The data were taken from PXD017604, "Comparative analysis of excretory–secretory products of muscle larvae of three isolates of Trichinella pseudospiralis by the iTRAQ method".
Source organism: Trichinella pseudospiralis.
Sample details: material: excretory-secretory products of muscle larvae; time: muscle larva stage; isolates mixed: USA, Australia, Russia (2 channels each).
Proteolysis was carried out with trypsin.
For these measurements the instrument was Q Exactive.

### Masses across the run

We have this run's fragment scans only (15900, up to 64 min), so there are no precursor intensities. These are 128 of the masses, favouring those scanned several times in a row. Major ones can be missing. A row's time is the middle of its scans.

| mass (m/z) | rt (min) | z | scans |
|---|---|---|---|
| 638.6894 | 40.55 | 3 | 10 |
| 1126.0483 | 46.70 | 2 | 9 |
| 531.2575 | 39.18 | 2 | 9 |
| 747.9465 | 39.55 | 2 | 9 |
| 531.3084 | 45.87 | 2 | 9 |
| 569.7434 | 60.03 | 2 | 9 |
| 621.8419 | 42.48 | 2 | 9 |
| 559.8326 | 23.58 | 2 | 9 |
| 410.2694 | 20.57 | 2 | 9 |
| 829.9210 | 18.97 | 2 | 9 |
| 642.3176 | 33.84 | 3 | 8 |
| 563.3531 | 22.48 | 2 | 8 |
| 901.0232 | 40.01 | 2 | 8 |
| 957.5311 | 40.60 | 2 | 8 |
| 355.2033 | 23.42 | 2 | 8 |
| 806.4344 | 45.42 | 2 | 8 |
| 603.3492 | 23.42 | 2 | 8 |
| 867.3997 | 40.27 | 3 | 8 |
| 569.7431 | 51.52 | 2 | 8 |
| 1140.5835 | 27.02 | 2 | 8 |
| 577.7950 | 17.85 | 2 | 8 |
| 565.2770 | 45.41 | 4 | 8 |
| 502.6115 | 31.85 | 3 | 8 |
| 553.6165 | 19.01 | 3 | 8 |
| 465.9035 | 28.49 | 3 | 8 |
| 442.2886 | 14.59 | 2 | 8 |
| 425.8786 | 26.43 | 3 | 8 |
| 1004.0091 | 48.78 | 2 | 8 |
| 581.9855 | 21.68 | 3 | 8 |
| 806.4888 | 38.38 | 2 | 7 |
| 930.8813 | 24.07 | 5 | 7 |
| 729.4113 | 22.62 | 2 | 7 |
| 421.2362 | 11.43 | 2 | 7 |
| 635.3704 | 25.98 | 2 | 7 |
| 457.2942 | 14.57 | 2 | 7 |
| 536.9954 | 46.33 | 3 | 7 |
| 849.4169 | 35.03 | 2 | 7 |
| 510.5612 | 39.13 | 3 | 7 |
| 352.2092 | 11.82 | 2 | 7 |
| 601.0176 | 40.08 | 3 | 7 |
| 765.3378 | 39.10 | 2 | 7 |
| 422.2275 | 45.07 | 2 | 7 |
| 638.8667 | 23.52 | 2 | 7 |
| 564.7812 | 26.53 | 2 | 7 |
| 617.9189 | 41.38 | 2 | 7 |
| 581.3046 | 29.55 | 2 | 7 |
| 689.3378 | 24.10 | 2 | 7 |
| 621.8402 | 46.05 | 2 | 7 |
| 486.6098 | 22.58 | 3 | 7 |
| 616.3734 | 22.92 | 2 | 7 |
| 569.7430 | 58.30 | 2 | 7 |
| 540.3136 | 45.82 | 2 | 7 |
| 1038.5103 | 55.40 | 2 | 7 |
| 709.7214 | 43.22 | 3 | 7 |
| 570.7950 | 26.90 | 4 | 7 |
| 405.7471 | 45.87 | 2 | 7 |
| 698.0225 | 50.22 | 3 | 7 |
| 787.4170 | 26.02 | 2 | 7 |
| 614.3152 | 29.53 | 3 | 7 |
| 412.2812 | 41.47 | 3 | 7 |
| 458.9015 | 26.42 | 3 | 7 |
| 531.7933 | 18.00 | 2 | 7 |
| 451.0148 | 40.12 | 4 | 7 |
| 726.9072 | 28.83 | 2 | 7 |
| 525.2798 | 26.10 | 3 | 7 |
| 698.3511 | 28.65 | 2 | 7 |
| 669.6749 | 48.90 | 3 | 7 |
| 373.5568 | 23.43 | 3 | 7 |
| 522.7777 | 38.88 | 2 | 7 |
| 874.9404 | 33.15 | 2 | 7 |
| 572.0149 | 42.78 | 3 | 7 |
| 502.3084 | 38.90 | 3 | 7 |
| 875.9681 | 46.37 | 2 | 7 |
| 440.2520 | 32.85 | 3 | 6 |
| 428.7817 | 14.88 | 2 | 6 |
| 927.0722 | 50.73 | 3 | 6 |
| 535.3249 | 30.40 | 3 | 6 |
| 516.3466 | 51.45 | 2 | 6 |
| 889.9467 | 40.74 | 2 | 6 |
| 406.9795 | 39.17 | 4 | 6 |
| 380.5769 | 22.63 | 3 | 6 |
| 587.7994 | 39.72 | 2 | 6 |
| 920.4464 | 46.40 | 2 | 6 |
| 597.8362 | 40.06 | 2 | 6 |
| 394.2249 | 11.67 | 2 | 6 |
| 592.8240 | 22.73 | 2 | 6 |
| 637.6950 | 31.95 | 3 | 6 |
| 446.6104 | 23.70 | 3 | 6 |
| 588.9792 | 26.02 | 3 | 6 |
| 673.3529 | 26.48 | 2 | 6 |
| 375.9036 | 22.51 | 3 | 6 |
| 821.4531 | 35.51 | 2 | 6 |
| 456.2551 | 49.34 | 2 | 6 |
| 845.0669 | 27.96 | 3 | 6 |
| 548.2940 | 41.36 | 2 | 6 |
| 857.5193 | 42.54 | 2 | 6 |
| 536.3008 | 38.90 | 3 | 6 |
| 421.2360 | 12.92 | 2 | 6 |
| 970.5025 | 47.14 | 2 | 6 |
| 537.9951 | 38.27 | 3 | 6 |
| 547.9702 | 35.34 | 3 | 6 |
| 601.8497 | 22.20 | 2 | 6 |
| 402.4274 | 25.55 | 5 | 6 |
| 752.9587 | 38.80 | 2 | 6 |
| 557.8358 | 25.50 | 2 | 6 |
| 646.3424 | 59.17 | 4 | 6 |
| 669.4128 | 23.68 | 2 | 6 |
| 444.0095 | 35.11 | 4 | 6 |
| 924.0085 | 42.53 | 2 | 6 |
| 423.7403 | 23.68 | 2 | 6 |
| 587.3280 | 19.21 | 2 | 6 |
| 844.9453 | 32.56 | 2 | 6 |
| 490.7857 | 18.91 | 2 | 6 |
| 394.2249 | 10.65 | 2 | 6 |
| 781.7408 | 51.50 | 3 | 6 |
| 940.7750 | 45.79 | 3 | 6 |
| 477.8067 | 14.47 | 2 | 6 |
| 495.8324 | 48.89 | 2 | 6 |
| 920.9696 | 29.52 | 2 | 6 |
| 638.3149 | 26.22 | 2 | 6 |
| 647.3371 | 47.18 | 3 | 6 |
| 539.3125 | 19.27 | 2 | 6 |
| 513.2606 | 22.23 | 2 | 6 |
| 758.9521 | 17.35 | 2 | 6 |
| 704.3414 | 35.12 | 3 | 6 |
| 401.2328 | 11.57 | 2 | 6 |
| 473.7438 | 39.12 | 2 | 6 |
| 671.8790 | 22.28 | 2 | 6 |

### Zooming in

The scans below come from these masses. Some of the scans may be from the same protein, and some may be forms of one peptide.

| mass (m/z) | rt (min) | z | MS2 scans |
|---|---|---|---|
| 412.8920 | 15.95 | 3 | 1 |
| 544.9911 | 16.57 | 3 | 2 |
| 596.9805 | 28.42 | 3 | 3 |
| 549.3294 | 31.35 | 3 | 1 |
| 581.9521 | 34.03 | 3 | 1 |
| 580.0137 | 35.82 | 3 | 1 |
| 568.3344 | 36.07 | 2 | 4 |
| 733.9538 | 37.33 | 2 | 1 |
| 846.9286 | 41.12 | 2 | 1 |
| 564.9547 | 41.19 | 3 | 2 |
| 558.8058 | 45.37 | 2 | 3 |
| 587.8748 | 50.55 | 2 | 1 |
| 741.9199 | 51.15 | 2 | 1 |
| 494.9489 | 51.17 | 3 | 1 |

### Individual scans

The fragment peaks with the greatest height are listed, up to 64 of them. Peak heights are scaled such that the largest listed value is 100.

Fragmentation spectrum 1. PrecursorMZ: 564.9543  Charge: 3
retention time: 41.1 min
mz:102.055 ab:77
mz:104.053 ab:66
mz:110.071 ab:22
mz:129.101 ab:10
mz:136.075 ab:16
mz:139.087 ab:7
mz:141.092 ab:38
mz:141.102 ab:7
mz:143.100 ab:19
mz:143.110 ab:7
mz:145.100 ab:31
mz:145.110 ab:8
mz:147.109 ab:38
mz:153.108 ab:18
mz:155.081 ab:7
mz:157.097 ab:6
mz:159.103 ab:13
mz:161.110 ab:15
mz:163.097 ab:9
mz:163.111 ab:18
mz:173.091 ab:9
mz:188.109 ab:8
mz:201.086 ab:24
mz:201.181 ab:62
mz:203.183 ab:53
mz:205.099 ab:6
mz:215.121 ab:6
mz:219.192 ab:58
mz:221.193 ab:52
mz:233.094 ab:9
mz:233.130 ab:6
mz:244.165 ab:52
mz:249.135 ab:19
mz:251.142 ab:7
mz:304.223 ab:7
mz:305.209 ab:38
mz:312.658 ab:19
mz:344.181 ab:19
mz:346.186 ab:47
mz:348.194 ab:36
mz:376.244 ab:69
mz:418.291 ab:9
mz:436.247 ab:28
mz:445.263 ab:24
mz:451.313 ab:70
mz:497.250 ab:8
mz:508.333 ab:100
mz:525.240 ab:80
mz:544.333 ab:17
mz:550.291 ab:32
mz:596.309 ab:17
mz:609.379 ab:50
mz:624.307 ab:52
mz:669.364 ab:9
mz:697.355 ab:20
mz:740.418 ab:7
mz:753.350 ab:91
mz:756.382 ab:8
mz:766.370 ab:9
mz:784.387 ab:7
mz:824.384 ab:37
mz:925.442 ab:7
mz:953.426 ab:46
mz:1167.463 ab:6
Fragment annotation:
m/z 451.313: y1
m/z 508.333: y2
m/z 609.379: y3
m/z 740.418: y4
m/z 376.244: b1
m/z 525.240: b2
m/z 624.307: b3
m/z 753.350: b4
m/z 824.384: b5
m/z 953.426: b6
m/z 497.250: a2
m/z 596.309: a3
m/z 102.055: imm. E
m/z 104.053: imm. M
m/z 305.209: whole tag
Interpretation: [iTRAQ8plex]-AC[Methylthio]VEAEMTGK[iTRAQ8plex]
Probability correct: 99%
Source protein: Cell surface glycoprotein 1 (olpB, A0A0V1K152)

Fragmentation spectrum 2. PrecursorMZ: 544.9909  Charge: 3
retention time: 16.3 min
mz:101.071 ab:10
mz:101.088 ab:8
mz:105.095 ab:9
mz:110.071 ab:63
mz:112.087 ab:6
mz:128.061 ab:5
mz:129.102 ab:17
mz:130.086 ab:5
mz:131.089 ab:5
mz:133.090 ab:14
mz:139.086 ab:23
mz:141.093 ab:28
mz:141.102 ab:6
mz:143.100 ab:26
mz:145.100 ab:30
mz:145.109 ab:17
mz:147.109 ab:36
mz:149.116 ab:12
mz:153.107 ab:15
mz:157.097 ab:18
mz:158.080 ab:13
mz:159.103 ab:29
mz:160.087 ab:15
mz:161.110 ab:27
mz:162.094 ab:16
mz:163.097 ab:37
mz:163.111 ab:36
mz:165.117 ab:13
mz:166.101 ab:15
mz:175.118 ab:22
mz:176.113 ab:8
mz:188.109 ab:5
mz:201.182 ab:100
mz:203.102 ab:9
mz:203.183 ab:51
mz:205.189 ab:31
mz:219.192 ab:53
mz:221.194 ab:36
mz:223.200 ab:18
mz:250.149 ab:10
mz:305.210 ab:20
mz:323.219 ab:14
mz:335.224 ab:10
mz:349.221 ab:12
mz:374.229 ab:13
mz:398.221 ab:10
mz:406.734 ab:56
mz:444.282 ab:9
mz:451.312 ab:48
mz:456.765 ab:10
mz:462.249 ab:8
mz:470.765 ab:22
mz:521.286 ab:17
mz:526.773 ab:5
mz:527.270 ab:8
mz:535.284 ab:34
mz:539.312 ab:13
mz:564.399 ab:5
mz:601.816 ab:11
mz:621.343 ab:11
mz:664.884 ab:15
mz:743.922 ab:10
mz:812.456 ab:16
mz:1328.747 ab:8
Fragment annotation:
m/z 451.312: y1
m/z 564.399: y2
m/z 349.221: b3(2+)
m/z 812.456: b4
m/z 406.734: b4(2+)
m/z 470.765: b5(2+)
m/z 535.284: b6(2+)
m/z 398.221: b4-17(2+)
m/z 462.249: b5-17(2+)
m/z 526.773: b6-17(2+)
m/z 539.312: prec-17(3+)
m/z 101.071: imm. Q
m/z 110.071: imm. H
m/z 112.087: imm. R-17
m/z 305.210: whole tag
Interpretation: [iTRAQ8plex]-RVHDQEIK[iTRAQ8plex]
Probability correct: 98%
Source protein: Intermediate filament protein ifa-1 (ifa-1, A0A0V1F7E5)

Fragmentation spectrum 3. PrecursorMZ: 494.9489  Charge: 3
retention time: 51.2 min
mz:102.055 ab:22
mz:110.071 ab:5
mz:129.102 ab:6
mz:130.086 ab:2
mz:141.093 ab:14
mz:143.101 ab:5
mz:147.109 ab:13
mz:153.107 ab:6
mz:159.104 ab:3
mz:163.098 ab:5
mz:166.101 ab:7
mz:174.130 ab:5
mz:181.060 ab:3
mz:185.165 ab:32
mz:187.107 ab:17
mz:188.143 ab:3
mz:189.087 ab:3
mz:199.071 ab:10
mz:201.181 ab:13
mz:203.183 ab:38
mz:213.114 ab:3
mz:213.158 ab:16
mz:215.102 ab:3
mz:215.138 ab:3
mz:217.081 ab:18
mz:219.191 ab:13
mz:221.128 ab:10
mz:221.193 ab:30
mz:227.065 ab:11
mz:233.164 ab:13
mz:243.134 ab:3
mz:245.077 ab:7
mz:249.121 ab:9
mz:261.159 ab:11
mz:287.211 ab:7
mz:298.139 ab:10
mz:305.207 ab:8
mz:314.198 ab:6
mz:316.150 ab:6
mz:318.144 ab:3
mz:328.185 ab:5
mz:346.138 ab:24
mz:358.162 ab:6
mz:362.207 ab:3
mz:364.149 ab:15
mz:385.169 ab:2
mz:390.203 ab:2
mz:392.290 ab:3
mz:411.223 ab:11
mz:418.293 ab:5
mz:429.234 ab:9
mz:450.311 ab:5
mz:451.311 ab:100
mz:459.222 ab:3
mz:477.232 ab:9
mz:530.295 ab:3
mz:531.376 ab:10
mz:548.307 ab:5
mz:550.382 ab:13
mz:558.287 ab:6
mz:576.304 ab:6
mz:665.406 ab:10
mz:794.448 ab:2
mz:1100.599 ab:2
Fragment annotation:
m/z 451.311: y1
m/z 550.382: y2
m/z 665.406: y3
m/z 794.448: y4
m/z 213.158: b2
m/z 328.185: b3
m/z 429.234: b4
m/z 576.304: b5
m/z 411.223: b4-18
m/z 558.287: b5-18
m/z 185.165: a2
m/z 548.307: a5
m/z 298.139: internal-VDT-18
m/z 316.150: internal-VDT
m/z 346.138: internal-DTF-18
m/z 362.207: internal-TFL
m/z 364.149: internal-DTF
m/z 390.203: internal-FLE
m/z 477.232: internal-DTFL
m/z 102.055: imm. E
Interpretation: LVDTFLEDVK[iTRAQ8plex]
Probability correct: 99%
Source protein: Alpha-1-antiproteinase (SERPINA1, P34955, Bos taurus), a common contaminant

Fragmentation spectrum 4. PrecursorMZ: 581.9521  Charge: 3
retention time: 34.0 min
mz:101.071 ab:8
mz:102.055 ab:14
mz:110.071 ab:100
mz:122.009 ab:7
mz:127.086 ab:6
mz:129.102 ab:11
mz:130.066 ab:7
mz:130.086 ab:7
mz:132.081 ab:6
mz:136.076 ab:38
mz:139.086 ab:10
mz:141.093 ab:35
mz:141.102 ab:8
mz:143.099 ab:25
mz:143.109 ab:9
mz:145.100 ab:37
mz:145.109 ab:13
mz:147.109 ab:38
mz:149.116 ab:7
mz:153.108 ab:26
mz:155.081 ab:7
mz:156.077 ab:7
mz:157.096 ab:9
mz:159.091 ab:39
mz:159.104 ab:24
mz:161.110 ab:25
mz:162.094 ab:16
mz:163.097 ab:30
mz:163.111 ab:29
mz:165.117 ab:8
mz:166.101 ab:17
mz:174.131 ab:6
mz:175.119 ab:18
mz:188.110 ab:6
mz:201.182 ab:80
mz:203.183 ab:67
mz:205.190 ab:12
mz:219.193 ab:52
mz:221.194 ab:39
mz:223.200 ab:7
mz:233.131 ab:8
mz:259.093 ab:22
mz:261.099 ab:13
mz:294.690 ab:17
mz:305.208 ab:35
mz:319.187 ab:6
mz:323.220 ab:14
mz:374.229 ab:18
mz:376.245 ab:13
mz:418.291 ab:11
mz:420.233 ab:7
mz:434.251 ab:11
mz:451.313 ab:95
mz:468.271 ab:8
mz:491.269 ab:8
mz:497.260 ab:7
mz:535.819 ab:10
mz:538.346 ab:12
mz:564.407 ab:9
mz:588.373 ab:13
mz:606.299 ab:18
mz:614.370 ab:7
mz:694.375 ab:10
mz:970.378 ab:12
Fragment annotation:
m/z 451.313: y1
m/z 588.373: y2
m/z 294.690: y2(2+)
m/z 376.245: b1
m/z 491.269: b2
m/z 606.299: b3
m/z 970.378: b6
m/z 110.071: imm. H
m/z 159.091: imm. W
m/z 305.208: whole tag
Interpretation: [iTRAQ8plex]-ADDC[Methylthio]TNWHK[iTRAQ8plex]
Probability correct: 70%
Other candidates: another sequence or form (30%)
Source protein: Mesocentin (dig-1, A0A0V0YHM8), if the peptide is right

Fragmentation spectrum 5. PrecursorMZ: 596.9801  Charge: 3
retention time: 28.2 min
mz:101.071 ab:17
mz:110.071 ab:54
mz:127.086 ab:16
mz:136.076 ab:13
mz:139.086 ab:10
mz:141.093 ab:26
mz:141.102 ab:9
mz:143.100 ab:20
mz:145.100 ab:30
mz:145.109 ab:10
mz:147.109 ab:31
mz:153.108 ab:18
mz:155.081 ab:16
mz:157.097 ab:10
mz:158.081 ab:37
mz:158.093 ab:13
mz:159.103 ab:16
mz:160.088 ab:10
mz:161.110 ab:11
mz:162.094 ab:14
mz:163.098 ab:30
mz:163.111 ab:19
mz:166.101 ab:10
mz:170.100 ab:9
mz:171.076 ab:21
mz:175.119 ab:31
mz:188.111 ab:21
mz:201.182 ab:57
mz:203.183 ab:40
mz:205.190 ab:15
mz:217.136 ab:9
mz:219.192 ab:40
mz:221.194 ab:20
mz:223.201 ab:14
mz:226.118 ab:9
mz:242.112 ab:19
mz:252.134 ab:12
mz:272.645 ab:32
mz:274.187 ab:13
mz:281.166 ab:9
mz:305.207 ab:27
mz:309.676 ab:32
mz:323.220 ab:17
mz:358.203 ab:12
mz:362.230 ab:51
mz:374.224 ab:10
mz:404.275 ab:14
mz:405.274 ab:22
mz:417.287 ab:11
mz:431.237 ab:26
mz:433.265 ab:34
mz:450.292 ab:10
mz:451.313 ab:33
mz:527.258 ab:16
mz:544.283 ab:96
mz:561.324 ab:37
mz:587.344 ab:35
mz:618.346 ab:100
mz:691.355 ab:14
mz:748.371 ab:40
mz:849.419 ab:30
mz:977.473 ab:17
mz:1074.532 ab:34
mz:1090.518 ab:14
Fragment annotation: nothing assigned
Interpretation: no peptide assigned

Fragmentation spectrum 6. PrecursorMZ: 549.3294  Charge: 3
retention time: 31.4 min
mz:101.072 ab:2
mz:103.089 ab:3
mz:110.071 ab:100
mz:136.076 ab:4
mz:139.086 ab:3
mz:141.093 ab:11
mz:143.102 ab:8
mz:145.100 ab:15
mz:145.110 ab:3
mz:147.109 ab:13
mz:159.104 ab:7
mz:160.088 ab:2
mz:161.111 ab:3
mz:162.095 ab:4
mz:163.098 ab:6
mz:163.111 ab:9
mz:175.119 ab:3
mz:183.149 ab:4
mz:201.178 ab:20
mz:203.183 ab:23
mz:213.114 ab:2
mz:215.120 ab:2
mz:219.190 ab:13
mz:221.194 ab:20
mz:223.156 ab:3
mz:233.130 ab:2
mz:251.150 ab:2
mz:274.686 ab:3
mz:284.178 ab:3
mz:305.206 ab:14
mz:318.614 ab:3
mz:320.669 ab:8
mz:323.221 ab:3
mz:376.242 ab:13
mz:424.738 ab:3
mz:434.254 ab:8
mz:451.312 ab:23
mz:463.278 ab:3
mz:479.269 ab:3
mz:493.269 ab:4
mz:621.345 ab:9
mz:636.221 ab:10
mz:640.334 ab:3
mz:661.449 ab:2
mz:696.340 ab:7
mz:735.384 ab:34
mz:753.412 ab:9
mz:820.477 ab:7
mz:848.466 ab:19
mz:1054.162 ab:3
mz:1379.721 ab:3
Fragment annotation:
m/z 451.312: y1
m/z 274.686: y2(2+)
m/z 661.449: y3
m/z 376.242: b1
m/z 463.278: b2
m/z 621.345: b4
m/z 735.384: b5
m/z 848.466: b6
m/z 493.269: b7(2+)
m/z 820.477: a6
m/z 110.071: imm. H
Interpretation: [iTRAQ8plex]-ASSANLHLPK[iTRAQ8plex]
Probability correct: 99%
Source protein: Alpha-1-antiproteinase (SERPINA1, P34955, Bos taurus), a common contaminant

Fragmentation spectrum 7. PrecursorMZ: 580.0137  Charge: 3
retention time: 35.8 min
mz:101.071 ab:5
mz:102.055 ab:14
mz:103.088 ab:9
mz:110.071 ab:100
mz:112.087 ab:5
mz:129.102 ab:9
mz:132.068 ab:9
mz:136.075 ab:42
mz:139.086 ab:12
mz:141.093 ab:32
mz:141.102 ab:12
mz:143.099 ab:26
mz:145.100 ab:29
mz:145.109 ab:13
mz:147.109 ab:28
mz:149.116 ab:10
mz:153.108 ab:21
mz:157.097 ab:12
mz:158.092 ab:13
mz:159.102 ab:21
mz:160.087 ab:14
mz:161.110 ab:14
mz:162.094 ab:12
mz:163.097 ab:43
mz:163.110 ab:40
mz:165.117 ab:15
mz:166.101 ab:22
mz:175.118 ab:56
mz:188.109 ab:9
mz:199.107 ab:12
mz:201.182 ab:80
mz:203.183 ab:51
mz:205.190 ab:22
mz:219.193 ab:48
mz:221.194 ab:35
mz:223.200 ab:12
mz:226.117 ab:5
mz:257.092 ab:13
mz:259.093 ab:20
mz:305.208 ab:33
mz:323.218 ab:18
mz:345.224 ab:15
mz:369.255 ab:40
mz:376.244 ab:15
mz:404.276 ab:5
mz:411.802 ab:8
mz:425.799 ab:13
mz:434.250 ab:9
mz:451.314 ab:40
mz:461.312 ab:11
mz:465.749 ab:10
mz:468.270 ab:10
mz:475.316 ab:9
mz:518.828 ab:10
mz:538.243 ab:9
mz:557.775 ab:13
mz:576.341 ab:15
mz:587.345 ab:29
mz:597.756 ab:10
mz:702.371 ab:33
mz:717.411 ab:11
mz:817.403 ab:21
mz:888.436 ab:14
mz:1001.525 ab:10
Fragment annotation:
m/z 175.118: y1
m/z 345.224: y3
m/z 587.345: y5
m/z 702.371: y6
m/z 817.403: y7
m/z 888.436: y8
m/z 1001.525: y9
m/z 369.255: b1(2+)
m/z 425.799: b2(2+)
m/z 461.312: b3(2+)
m/z 518.828: b4(2+)
m/z 576.341: b5(2+)
m/z 158.092: y1-17
m/z 717.411: b8-17(2+)
m/z 102.055: imm. E
m/z 112.087: imm. R-17
m/z 305.208: whole tag
Interpretation: [iTRAQ8plex]-K[iTRAQ8plex]LAN[Deamidated]DLEGLR
Probability correct: 99%
Source protein: Intermediate filament protein ifa-1 (ifa-1, A0A0V1F7E5)

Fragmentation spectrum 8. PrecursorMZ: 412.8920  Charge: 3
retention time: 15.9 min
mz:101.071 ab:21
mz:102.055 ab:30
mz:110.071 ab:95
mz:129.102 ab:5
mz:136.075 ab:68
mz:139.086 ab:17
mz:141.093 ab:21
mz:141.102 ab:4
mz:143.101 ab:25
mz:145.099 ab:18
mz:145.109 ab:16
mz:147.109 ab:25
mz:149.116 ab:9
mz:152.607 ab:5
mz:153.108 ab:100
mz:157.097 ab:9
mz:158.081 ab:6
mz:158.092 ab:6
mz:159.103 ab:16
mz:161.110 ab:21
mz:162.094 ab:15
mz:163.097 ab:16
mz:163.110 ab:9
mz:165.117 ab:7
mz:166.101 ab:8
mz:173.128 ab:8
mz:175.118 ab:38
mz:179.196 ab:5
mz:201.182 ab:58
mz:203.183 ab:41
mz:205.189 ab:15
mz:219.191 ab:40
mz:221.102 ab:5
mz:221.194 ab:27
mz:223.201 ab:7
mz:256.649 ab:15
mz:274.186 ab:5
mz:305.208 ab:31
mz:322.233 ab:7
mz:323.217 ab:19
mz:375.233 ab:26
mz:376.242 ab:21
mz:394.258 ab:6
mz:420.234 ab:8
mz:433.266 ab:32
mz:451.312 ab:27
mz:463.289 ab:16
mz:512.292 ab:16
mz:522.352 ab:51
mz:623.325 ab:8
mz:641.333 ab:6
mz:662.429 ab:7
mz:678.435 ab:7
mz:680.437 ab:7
Fragment annotation:
m/z 175.118: y1
m/z 274.186: y2
m/z 375.233: y3
m/z 512.292: y4
m/z 256.649: y4(2+)
m/z 641.333: y5
m/z 433.266: b1
m/z 158.092: y1-17
m/z 623.325: y5-18
m/z 101.071: imm. Q
m/z 102.055: imm. E
m/z 110.071: imm. H
m/z 136.075: imm. Y
Interpretation: [iTRAQ8plex]-QYEHTVR
Probability correct: 95%
Source protein: Protein VPRBP (VPRBP, A0A0V1EFZ7)

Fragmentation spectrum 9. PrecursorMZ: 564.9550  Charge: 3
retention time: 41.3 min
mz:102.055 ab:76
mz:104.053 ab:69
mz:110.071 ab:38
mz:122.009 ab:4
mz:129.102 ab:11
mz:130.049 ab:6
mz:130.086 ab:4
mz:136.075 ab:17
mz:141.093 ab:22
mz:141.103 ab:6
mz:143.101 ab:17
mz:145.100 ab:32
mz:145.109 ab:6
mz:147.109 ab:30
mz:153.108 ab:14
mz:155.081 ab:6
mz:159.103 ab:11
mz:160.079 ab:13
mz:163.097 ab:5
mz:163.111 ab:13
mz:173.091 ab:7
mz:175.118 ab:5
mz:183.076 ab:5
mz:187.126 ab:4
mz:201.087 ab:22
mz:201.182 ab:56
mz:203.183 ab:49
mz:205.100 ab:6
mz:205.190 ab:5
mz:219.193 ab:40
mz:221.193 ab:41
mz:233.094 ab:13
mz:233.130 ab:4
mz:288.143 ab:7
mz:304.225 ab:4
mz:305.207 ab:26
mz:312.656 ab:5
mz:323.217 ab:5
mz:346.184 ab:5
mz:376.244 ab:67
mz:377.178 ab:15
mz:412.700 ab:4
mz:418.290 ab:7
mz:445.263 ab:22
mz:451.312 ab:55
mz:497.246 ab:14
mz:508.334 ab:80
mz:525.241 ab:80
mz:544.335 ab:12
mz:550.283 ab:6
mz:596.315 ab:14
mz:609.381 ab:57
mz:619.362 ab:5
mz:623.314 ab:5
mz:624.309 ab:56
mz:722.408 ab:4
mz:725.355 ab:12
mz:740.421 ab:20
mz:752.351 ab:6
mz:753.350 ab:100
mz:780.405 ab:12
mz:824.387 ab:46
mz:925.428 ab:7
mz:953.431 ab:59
Same precursor as scan 1 and at about the same time. Shared peaks include scan 1's b3, b4, b5, b6, y1, y2, y3 and y4.
Fragment annotation:
m/z 451.312: y1
m/z 508.334: y2
m/z 609.381: y3
m/z 740.421: y4
m/z 376.244: b1
m/z 525.241: b2
m/z 624.309: b3
m/z 753.350: b4
m/z 824.387: b5
m/z 953.431: b6
m/z 722.408: y4-18
m/z 497.246: a2
m/z 596.315: a3
m/z 725.355: a4
m/z 925.428: a6
m/z 173.091: internal-EA-28
m/z 183.076: internal-EA-18
m/z 201.087: internal-EA
m/z 205.100: internal-MT-28
m/z 233.094: internal-MT
m/z 102.055: imm. E
m/z 104.053: imm. M
m/z 305.207: whole tag
Interpretation: [iTRAQ8plex]-AC[Methylthio]VEAEMTGK[iTRAQ8plex]
Probability correct: 99%
Source protein: Cell surface glycoprotein 1 (olpB, A0A0V1K152)

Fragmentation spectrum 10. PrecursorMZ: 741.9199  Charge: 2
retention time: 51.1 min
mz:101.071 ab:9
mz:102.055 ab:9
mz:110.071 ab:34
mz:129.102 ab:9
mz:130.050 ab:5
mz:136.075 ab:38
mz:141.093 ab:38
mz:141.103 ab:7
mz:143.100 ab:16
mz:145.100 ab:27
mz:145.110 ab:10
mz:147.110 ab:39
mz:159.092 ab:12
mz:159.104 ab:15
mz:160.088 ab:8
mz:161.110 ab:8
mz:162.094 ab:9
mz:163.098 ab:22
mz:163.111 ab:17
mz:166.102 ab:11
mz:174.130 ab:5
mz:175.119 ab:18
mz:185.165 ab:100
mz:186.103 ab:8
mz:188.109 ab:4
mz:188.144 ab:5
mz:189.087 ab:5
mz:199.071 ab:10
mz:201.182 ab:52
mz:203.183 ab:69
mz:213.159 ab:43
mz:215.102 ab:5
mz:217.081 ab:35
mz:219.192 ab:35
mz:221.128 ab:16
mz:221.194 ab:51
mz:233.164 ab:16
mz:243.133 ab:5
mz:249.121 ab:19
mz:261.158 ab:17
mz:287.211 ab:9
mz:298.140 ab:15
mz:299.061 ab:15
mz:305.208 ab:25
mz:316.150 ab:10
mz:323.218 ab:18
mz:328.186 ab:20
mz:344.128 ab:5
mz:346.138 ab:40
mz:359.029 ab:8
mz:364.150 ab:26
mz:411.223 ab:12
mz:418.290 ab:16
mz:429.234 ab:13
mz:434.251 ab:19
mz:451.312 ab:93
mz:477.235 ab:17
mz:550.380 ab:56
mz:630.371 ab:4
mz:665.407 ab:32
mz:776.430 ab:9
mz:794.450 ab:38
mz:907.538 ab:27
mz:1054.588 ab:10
Same neutral mass as scan 3, in a different charge state and at about the same time. Shared peaks include that scan's b2, b3, b4, y1, y2, y3 and y4.
Fragment annotation:
m/z 451.312: y1
m/z 550.380: y2
m/z 665.407: y3
m/z 794.450: y4
m/z 907.538: y5
m/z 1054.588: y6
m/z 213.159: b2
m/z 328.186: b3
m/z 429.234: b4
m/z 776.430: y4-18
m/z 411.223: b4-18
m/z 185.165: a2
m/z 316.150: internal-VDT
m/z 346.138: internal-DTF-18
m/z 364.150: internal-DTF
m/z 102.055: imm. E
m/z 305.208: whole tag
Interpretation: LVDTFLEDVK[iTRAQ8plex]
Probability correct: 99%
Source protein: Alpha-1-antiproteinase (SERPINA1, P34955, Bos taurus), a common contaminant

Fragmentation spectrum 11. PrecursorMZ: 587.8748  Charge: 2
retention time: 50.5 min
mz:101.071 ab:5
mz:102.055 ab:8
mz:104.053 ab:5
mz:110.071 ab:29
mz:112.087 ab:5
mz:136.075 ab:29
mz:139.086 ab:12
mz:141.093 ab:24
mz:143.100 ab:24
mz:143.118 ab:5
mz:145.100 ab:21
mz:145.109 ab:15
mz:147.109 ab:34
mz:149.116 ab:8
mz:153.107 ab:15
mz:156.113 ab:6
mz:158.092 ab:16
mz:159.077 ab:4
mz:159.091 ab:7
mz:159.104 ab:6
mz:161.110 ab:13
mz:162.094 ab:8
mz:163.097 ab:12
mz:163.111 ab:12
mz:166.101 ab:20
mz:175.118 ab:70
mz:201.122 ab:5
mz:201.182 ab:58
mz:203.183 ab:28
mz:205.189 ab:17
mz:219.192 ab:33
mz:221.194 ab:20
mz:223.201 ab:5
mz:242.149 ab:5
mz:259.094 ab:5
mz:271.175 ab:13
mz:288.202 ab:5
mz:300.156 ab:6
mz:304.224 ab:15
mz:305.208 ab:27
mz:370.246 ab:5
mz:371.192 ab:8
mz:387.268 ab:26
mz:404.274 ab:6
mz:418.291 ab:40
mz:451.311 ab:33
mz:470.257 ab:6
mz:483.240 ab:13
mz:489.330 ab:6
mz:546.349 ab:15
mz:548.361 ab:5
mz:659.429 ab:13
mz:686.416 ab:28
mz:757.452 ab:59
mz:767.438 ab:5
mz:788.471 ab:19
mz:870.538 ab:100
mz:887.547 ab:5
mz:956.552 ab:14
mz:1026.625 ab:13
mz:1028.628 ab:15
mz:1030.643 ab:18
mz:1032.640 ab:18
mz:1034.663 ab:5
Fragment annotation:
m/z 175.118: y1
m/z 288.202: y2
m/z 387.268: y3
m/z 686.416: y6
m/z 757.452: y7
m/z 418.291: b1
m/z 489.330: b2
m/z 546.349: b3
m/z 659.429: b4
m/z 788.471: b5
m/z 887.547: b6
m/z 158.092: y1-17
m/z 271.175: y2-17
m/z 370.246: y3-17
m/z 242.149: internal-AGI
m/z 371.192: internal-AGIE
m/z 102.055: imm. E
m/z 112.087: imm. R-17
m/z 305.208: whole tag
Interpretation: [iTRAQ8plex]-LAGIEVLR
Probability correct: 99%
Source protein: Heat shock 70 kDa protein 13 (HSPA13, A0A0V1EVL4)

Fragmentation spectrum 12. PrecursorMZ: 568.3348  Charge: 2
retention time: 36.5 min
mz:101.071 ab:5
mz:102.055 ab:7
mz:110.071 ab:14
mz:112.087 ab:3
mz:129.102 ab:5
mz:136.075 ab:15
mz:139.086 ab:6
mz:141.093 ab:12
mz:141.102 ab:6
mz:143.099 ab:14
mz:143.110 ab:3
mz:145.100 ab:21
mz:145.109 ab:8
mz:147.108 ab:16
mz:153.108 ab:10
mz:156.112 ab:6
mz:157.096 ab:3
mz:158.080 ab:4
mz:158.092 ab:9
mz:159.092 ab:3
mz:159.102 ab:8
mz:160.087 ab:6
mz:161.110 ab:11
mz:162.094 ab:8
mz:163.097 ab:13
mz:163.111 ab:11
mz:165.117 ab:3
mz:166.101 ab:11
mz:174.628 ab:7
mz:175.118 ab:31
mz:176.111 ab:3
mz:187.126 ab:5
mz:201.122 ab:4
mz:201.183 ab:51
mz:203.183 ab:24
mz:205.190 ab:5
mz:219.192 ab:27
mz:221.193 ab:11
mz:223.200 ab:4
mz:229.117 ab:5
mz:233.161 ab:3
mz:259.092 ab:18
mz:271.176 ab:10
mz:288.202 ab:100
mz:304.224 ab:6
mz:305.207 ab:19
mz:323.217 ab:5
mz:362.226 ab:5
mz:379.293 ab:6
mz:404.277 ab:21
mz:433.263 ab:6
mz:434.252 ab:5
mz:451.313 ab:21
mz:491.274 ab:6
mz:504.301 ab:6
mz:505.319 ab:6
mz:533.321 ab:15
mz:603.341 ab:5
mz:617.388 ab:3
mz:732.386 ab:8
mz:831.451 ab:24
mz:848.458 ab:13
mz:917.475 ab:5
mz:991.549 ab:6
Fragment annotation:
m/z 175.118: y1
m/z 288.202: y2
m/z 603.341: y5
m/z 732.386: y6
m/z 404.277: b1
m/z 533.321: b2
m/z 848.458: b5
m/z 158.092: y1-17
m/z 271.176: y2-17
m/z 102.055: imm. E
m/z 112.087: imm. R-17
Interpretation: [iTRAQ8plex]-VEISDLR
Probability correct: 40%
Other candidates: another sequence or form (60%)
Source protein: Apple domain-containing protein (T4C_7834, A0A0V1IVW1), if the peptide is right

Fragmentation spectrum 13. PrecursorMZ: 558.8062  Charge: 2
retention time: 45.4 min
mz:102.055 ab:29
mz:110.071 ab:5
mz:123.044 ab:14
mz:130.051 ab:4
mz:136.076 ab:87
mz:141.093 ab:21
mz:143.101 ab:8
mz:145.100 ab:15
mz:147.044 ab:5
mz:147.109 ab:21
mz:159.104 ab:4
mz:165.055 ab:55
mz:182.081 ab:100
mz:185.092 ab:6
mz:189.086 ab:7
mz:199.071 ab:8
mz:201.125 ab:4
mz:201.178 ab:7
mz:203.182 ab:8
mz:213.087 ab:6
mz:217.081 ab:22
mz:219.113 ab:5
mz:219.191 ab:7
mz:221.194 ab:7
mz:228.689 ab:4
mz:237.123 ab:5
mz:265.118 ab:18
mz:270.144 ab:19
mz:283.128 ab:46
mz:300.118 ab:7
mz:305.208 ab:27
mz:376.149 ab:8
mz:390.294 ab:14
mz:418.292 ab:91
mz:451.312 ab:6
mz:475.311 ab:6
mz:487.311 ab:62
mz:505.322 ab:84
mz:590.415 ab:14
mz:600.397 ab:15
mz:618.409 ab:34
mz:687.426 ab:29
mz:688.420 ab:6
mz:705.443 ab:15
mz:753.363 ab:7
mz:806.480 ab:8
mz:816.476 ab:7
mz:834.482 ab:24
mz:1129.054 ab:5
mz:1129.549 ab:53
Fragment annotation:
m/z 182.081: y1
m/z 283.128: y2
m/z 418.292: b1
m/z 505.322: b2
m/z 618.409: b3
m/z 705.443: b4
m/z 834.482: b5
m/z 265.118: y2-18
m/z 487.311: b2-18
m/z 600.397: b3-18
m/z 687.426: b4-18
m/z 816.476: b5-18
m/z 390.294: a1
m/z 590.415: a3
m/z 189.086: internal-SE-28
m/z 199.071: internal-SE-18
m/z 217.081: internal-SE
m/z 102.055: imm. E
m/z 136.076: imm. Y
Interpretation: [iTRAQ8plex]-LSISETY
Probability correct: 99%
Source protein: Alpha-1-antiproteinase (SERPINA1, P34955, Bos taurus), a common contaminant

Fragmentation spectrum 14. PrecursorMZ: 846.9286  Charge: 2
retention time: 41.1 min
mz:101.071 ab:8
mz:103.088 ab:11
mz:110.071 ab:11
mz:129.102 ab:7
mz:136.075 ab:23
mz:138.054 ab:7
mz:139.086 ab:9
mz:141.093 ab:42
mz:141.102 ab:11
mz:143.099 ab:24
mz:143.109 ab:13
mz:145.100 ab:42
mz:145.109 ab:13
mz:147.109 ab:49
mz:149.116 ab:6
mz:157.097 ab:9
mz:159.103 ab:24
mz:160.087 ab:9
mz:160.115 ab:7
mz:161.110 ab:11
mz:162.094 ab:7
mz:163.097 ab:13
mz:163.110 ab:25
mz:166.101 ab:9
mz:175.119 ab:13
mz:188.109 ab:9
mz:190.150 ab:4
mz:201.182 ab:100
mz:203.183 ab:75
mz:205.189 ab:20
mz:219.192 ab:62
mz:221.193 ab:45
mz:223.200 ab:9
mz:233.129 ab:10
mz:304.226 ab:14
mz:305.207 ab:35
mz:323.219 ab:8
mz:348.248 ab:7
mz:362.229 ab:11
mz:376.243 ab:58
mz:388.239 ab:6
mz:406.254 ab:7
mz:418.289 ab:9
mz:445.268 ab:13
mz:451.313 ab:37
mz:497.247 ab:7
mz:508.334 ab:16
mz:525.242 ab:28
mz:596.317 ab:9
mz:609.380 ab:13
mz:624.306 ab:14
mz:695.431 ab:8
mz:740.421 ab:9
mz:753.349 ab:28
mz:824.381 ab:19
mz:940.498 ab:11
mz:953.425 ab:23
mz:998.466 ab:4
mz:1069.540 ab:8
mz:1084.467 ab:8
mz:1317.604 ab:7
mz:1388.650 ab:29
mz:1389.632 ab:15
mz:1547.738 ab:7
The same neutral mass as scan 9, at another charge and at about the same time. Shared peaks include that scan's b3, b4, b5, b6, y1, y2, y3 and y4.
Fragment annotation:
m/z 451.313: y1
m/z 508.334: y2
m/z 609.380: y3
m/z 740.421: y4
m/z 940.498: y6
m/z 1069.540: y7
m/z 1317.604: y9
m/z 376.243: b1
m/z 525.242: b2
m/z 624.306: b3
m/z 753.349: b4
m/z 824.381: b5
m/z 953.425: b6
m/z 1084.467: b7
m/z 348.248: a1
m/z 497.247: a2
m/z 596.317: a3
m/z 305.207: whole tag
Interpretation: [iTRAQ8plex]-AC[Methylthio]VEAEMTGK[iTRAQ8plex]
Probability correct: 99%
Source protein: Cell surface glycoprotein 1 (olpB, A0A0V1K152)

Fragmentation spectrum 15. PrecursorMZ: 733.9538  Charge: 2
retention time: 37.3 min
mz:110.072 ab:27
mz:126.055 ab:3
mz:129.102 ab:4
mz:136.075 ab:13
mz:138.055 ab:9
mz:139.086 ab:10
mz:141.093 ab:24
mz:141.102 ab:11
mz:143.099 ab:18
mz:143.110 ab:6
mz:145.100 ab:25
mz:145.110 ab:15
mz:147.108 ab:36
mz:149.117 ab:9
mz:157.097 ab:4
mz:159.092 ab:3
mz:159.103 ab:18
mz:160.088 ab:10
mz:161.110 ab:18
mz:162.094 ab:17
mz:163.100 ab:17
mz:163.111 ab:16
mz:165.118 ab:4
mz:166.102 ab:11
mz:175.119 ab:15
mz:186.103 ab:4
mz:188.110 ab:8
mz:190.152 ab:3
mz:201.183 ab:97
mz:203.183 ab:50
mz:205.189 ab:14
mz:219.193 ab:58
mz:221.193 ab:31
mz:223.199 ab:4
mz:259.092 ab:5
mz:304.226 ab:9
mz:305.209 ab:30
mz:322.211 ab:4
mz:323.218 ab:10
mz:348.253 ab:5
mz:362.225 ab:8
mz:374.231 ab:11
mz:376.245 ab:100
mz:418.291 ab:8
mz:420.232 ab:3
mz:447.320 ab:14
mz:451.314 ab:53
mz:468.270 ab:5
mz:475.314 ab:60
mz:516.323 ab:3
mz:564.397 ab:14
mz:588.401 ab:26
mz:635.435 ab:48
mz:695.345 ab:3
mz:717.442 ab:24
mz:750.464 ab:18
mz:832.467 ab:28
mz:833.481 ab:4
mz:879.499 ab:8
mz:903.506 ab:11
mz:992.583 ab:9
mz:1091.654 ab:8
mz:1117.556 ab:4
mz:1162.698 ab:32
Fragment annotation:
m/z 451.314: y1
m/z 564.397: y2
m/z 635.435: y3
m/z 750.464: y4
m/z 879.499: y5
m/z 992.583: y6
m/z 1091.654: y7
m/z 376.245: b1
m/z 475.314: b2
m/z 588.401: b3
m/z 717.442: b4
m/z 832.467: b5
m/z 903.506: b6
m/z 348.253: a1
m/z 447.320: a2
m/z 305.209: whole tag
Interpretation: [iTRAQ8plex]-AVLEN[Deamidated]ALK[iTRAQ8plex]
Probability correct: 99%
Source protein: Neurotransmitter-gated ion-channel ligand-binding domain-containing protein (T4D_5457, A0A0V1FRV9)

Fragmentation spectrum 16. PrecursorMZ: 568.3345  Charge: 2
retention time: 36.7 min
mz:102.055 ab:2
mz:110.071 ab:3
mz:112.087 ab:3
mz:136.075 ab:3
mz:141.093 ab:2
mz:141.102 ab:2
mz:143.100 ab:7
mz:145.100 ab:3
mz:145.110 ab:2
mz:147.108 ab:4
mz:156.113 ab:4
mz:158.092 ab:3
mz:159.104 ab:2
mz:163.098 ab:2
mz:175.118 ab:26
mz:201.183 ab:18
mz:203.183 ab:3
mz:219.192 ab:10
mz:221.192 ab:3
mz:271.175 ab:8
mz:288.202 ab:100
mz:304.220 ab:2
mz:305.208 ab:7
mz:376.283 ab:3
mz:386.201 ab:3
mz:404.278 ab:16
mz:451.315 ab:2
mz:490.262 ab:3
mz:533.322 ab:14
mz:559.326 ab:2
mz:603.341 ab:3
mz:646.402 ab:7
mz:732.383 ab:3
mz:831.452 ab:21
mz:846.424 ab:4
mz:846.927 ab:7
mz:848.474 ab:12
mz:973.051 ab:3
Fragment annotation:
m/z 175.118: y1
m/z 288.202: y2
m/z 490.262: y4
m/z 603.341: y5
m/z 732.383: y6
m/z 404.278: b1
m/z 533.322: b2
m/z 646.402: b3
m/z 848.474: b5
m/z 158.092: y1-17
m/z 271.175: y2-17
m/z 386.201: y3-17
m/z 376.283: a1
m/z 559.326: prec-18(2+)
m/z 102.055: imm. E
m/z 112.087: imm. R-17
Interpretation: [iTRAQ8plex]-VEISDLR
Probability correct: 80%
Other candidates: another sequence or form (20%)
Source protein: Apple domain-containing protein (T4C_7834, A0A0V1IVW1), if the peptide is right

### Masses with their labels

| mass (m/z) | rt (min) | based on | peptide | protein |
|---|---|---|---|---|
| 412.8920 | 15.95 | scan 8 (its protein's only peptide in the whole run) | [iTRAQ8plex]-QYEHTVR | VPRBP (rests on one peptide) |
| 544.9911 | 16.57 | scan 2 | [iTRAQ8plex]-RVHDQEIK[iTRAQ8plex] | ifa-1 |
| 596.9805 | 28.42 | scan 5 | unknown | - |
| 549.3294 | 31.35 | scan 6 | [iTRAQ8plex]-ASSANLHLPK[iTRAQ8plex] | SERPINA1 of Bos taurus, a contaminant |
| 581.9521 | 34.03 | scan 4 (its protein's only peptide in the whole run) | [iTRAQ8plex]-ADDC[Methylthio]TNWHK[iTRAQ8plex] (uncertain) | dig-1, if the peptide is right (rests on one peptide) |
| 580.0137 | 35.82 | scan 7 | [iTRAQ8plex]-K[iTRAQ8plex]LAN[Deamidated]DLEGLR | ifa-1 |
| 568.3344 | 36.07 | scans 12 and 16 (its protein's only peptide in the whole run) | [iTRAQ8plex]-VEISDLR (uncertain) | Apple domain-containing protein (A0A0V1IVW1), if the peptide is right (rests on one peptide) |
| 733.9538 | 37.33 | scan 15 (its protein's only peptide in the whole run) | [iTRAQ8plex]-AVLEN[Deamidated]ALK[iTRAQ8plex] | Neurotransmitter-gated ion-channel ligand-binding domain-containing protein (A0A0V1FRV9) (rests on one peptide) |
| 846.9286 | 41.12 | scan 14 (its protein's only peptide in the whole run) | [iTRAQ8plex]-AC[Methylthio]VEAEMTGK[iTRAQ8plex] | olpB (rests on one peptide) |
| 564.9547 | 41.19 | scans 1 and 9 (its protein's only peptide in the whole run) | [iTRAQ8plex]-AC[Methylthio]VEAEMTGK[iTRAQ8plex] | olpB (rests on one peptide) |
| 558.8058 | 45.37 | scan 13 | [iTRAQ8plex]-LSISETY | SERPINA1 of Bos taurus, a contaminant |
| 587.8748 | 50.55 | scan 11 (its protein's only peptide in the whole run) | [iTRAQ8plex]-LAGIEVLR | HSPA13 (rests on one peptide) |
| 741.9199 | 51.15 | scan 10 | LVDTFLEDVK[iTRAQ8plex] | SERPINA1 of Bos taurus, a contaminant |
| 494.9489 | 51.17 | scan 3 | LVDTFLEDVK[iTRAQ8plex] | SERPINA1 of Bos taurus, a contaminant |

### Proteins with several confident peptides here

- Scans 2 and 7: 2 peptides of Intermediate filament protein ifa-1 (ifa-1, A0A0V1F7E5). These scans cover residues 155-164 and 306-313 of its 642 residues.
- Scans 3, 6, 10 and 13: 3 peptides of Alpha-1-antiproteinase (SERPINA1, P34955, Bos taurus), a common contaminant. These scans cover residues 148-157 and 303-319 of its 416 residues.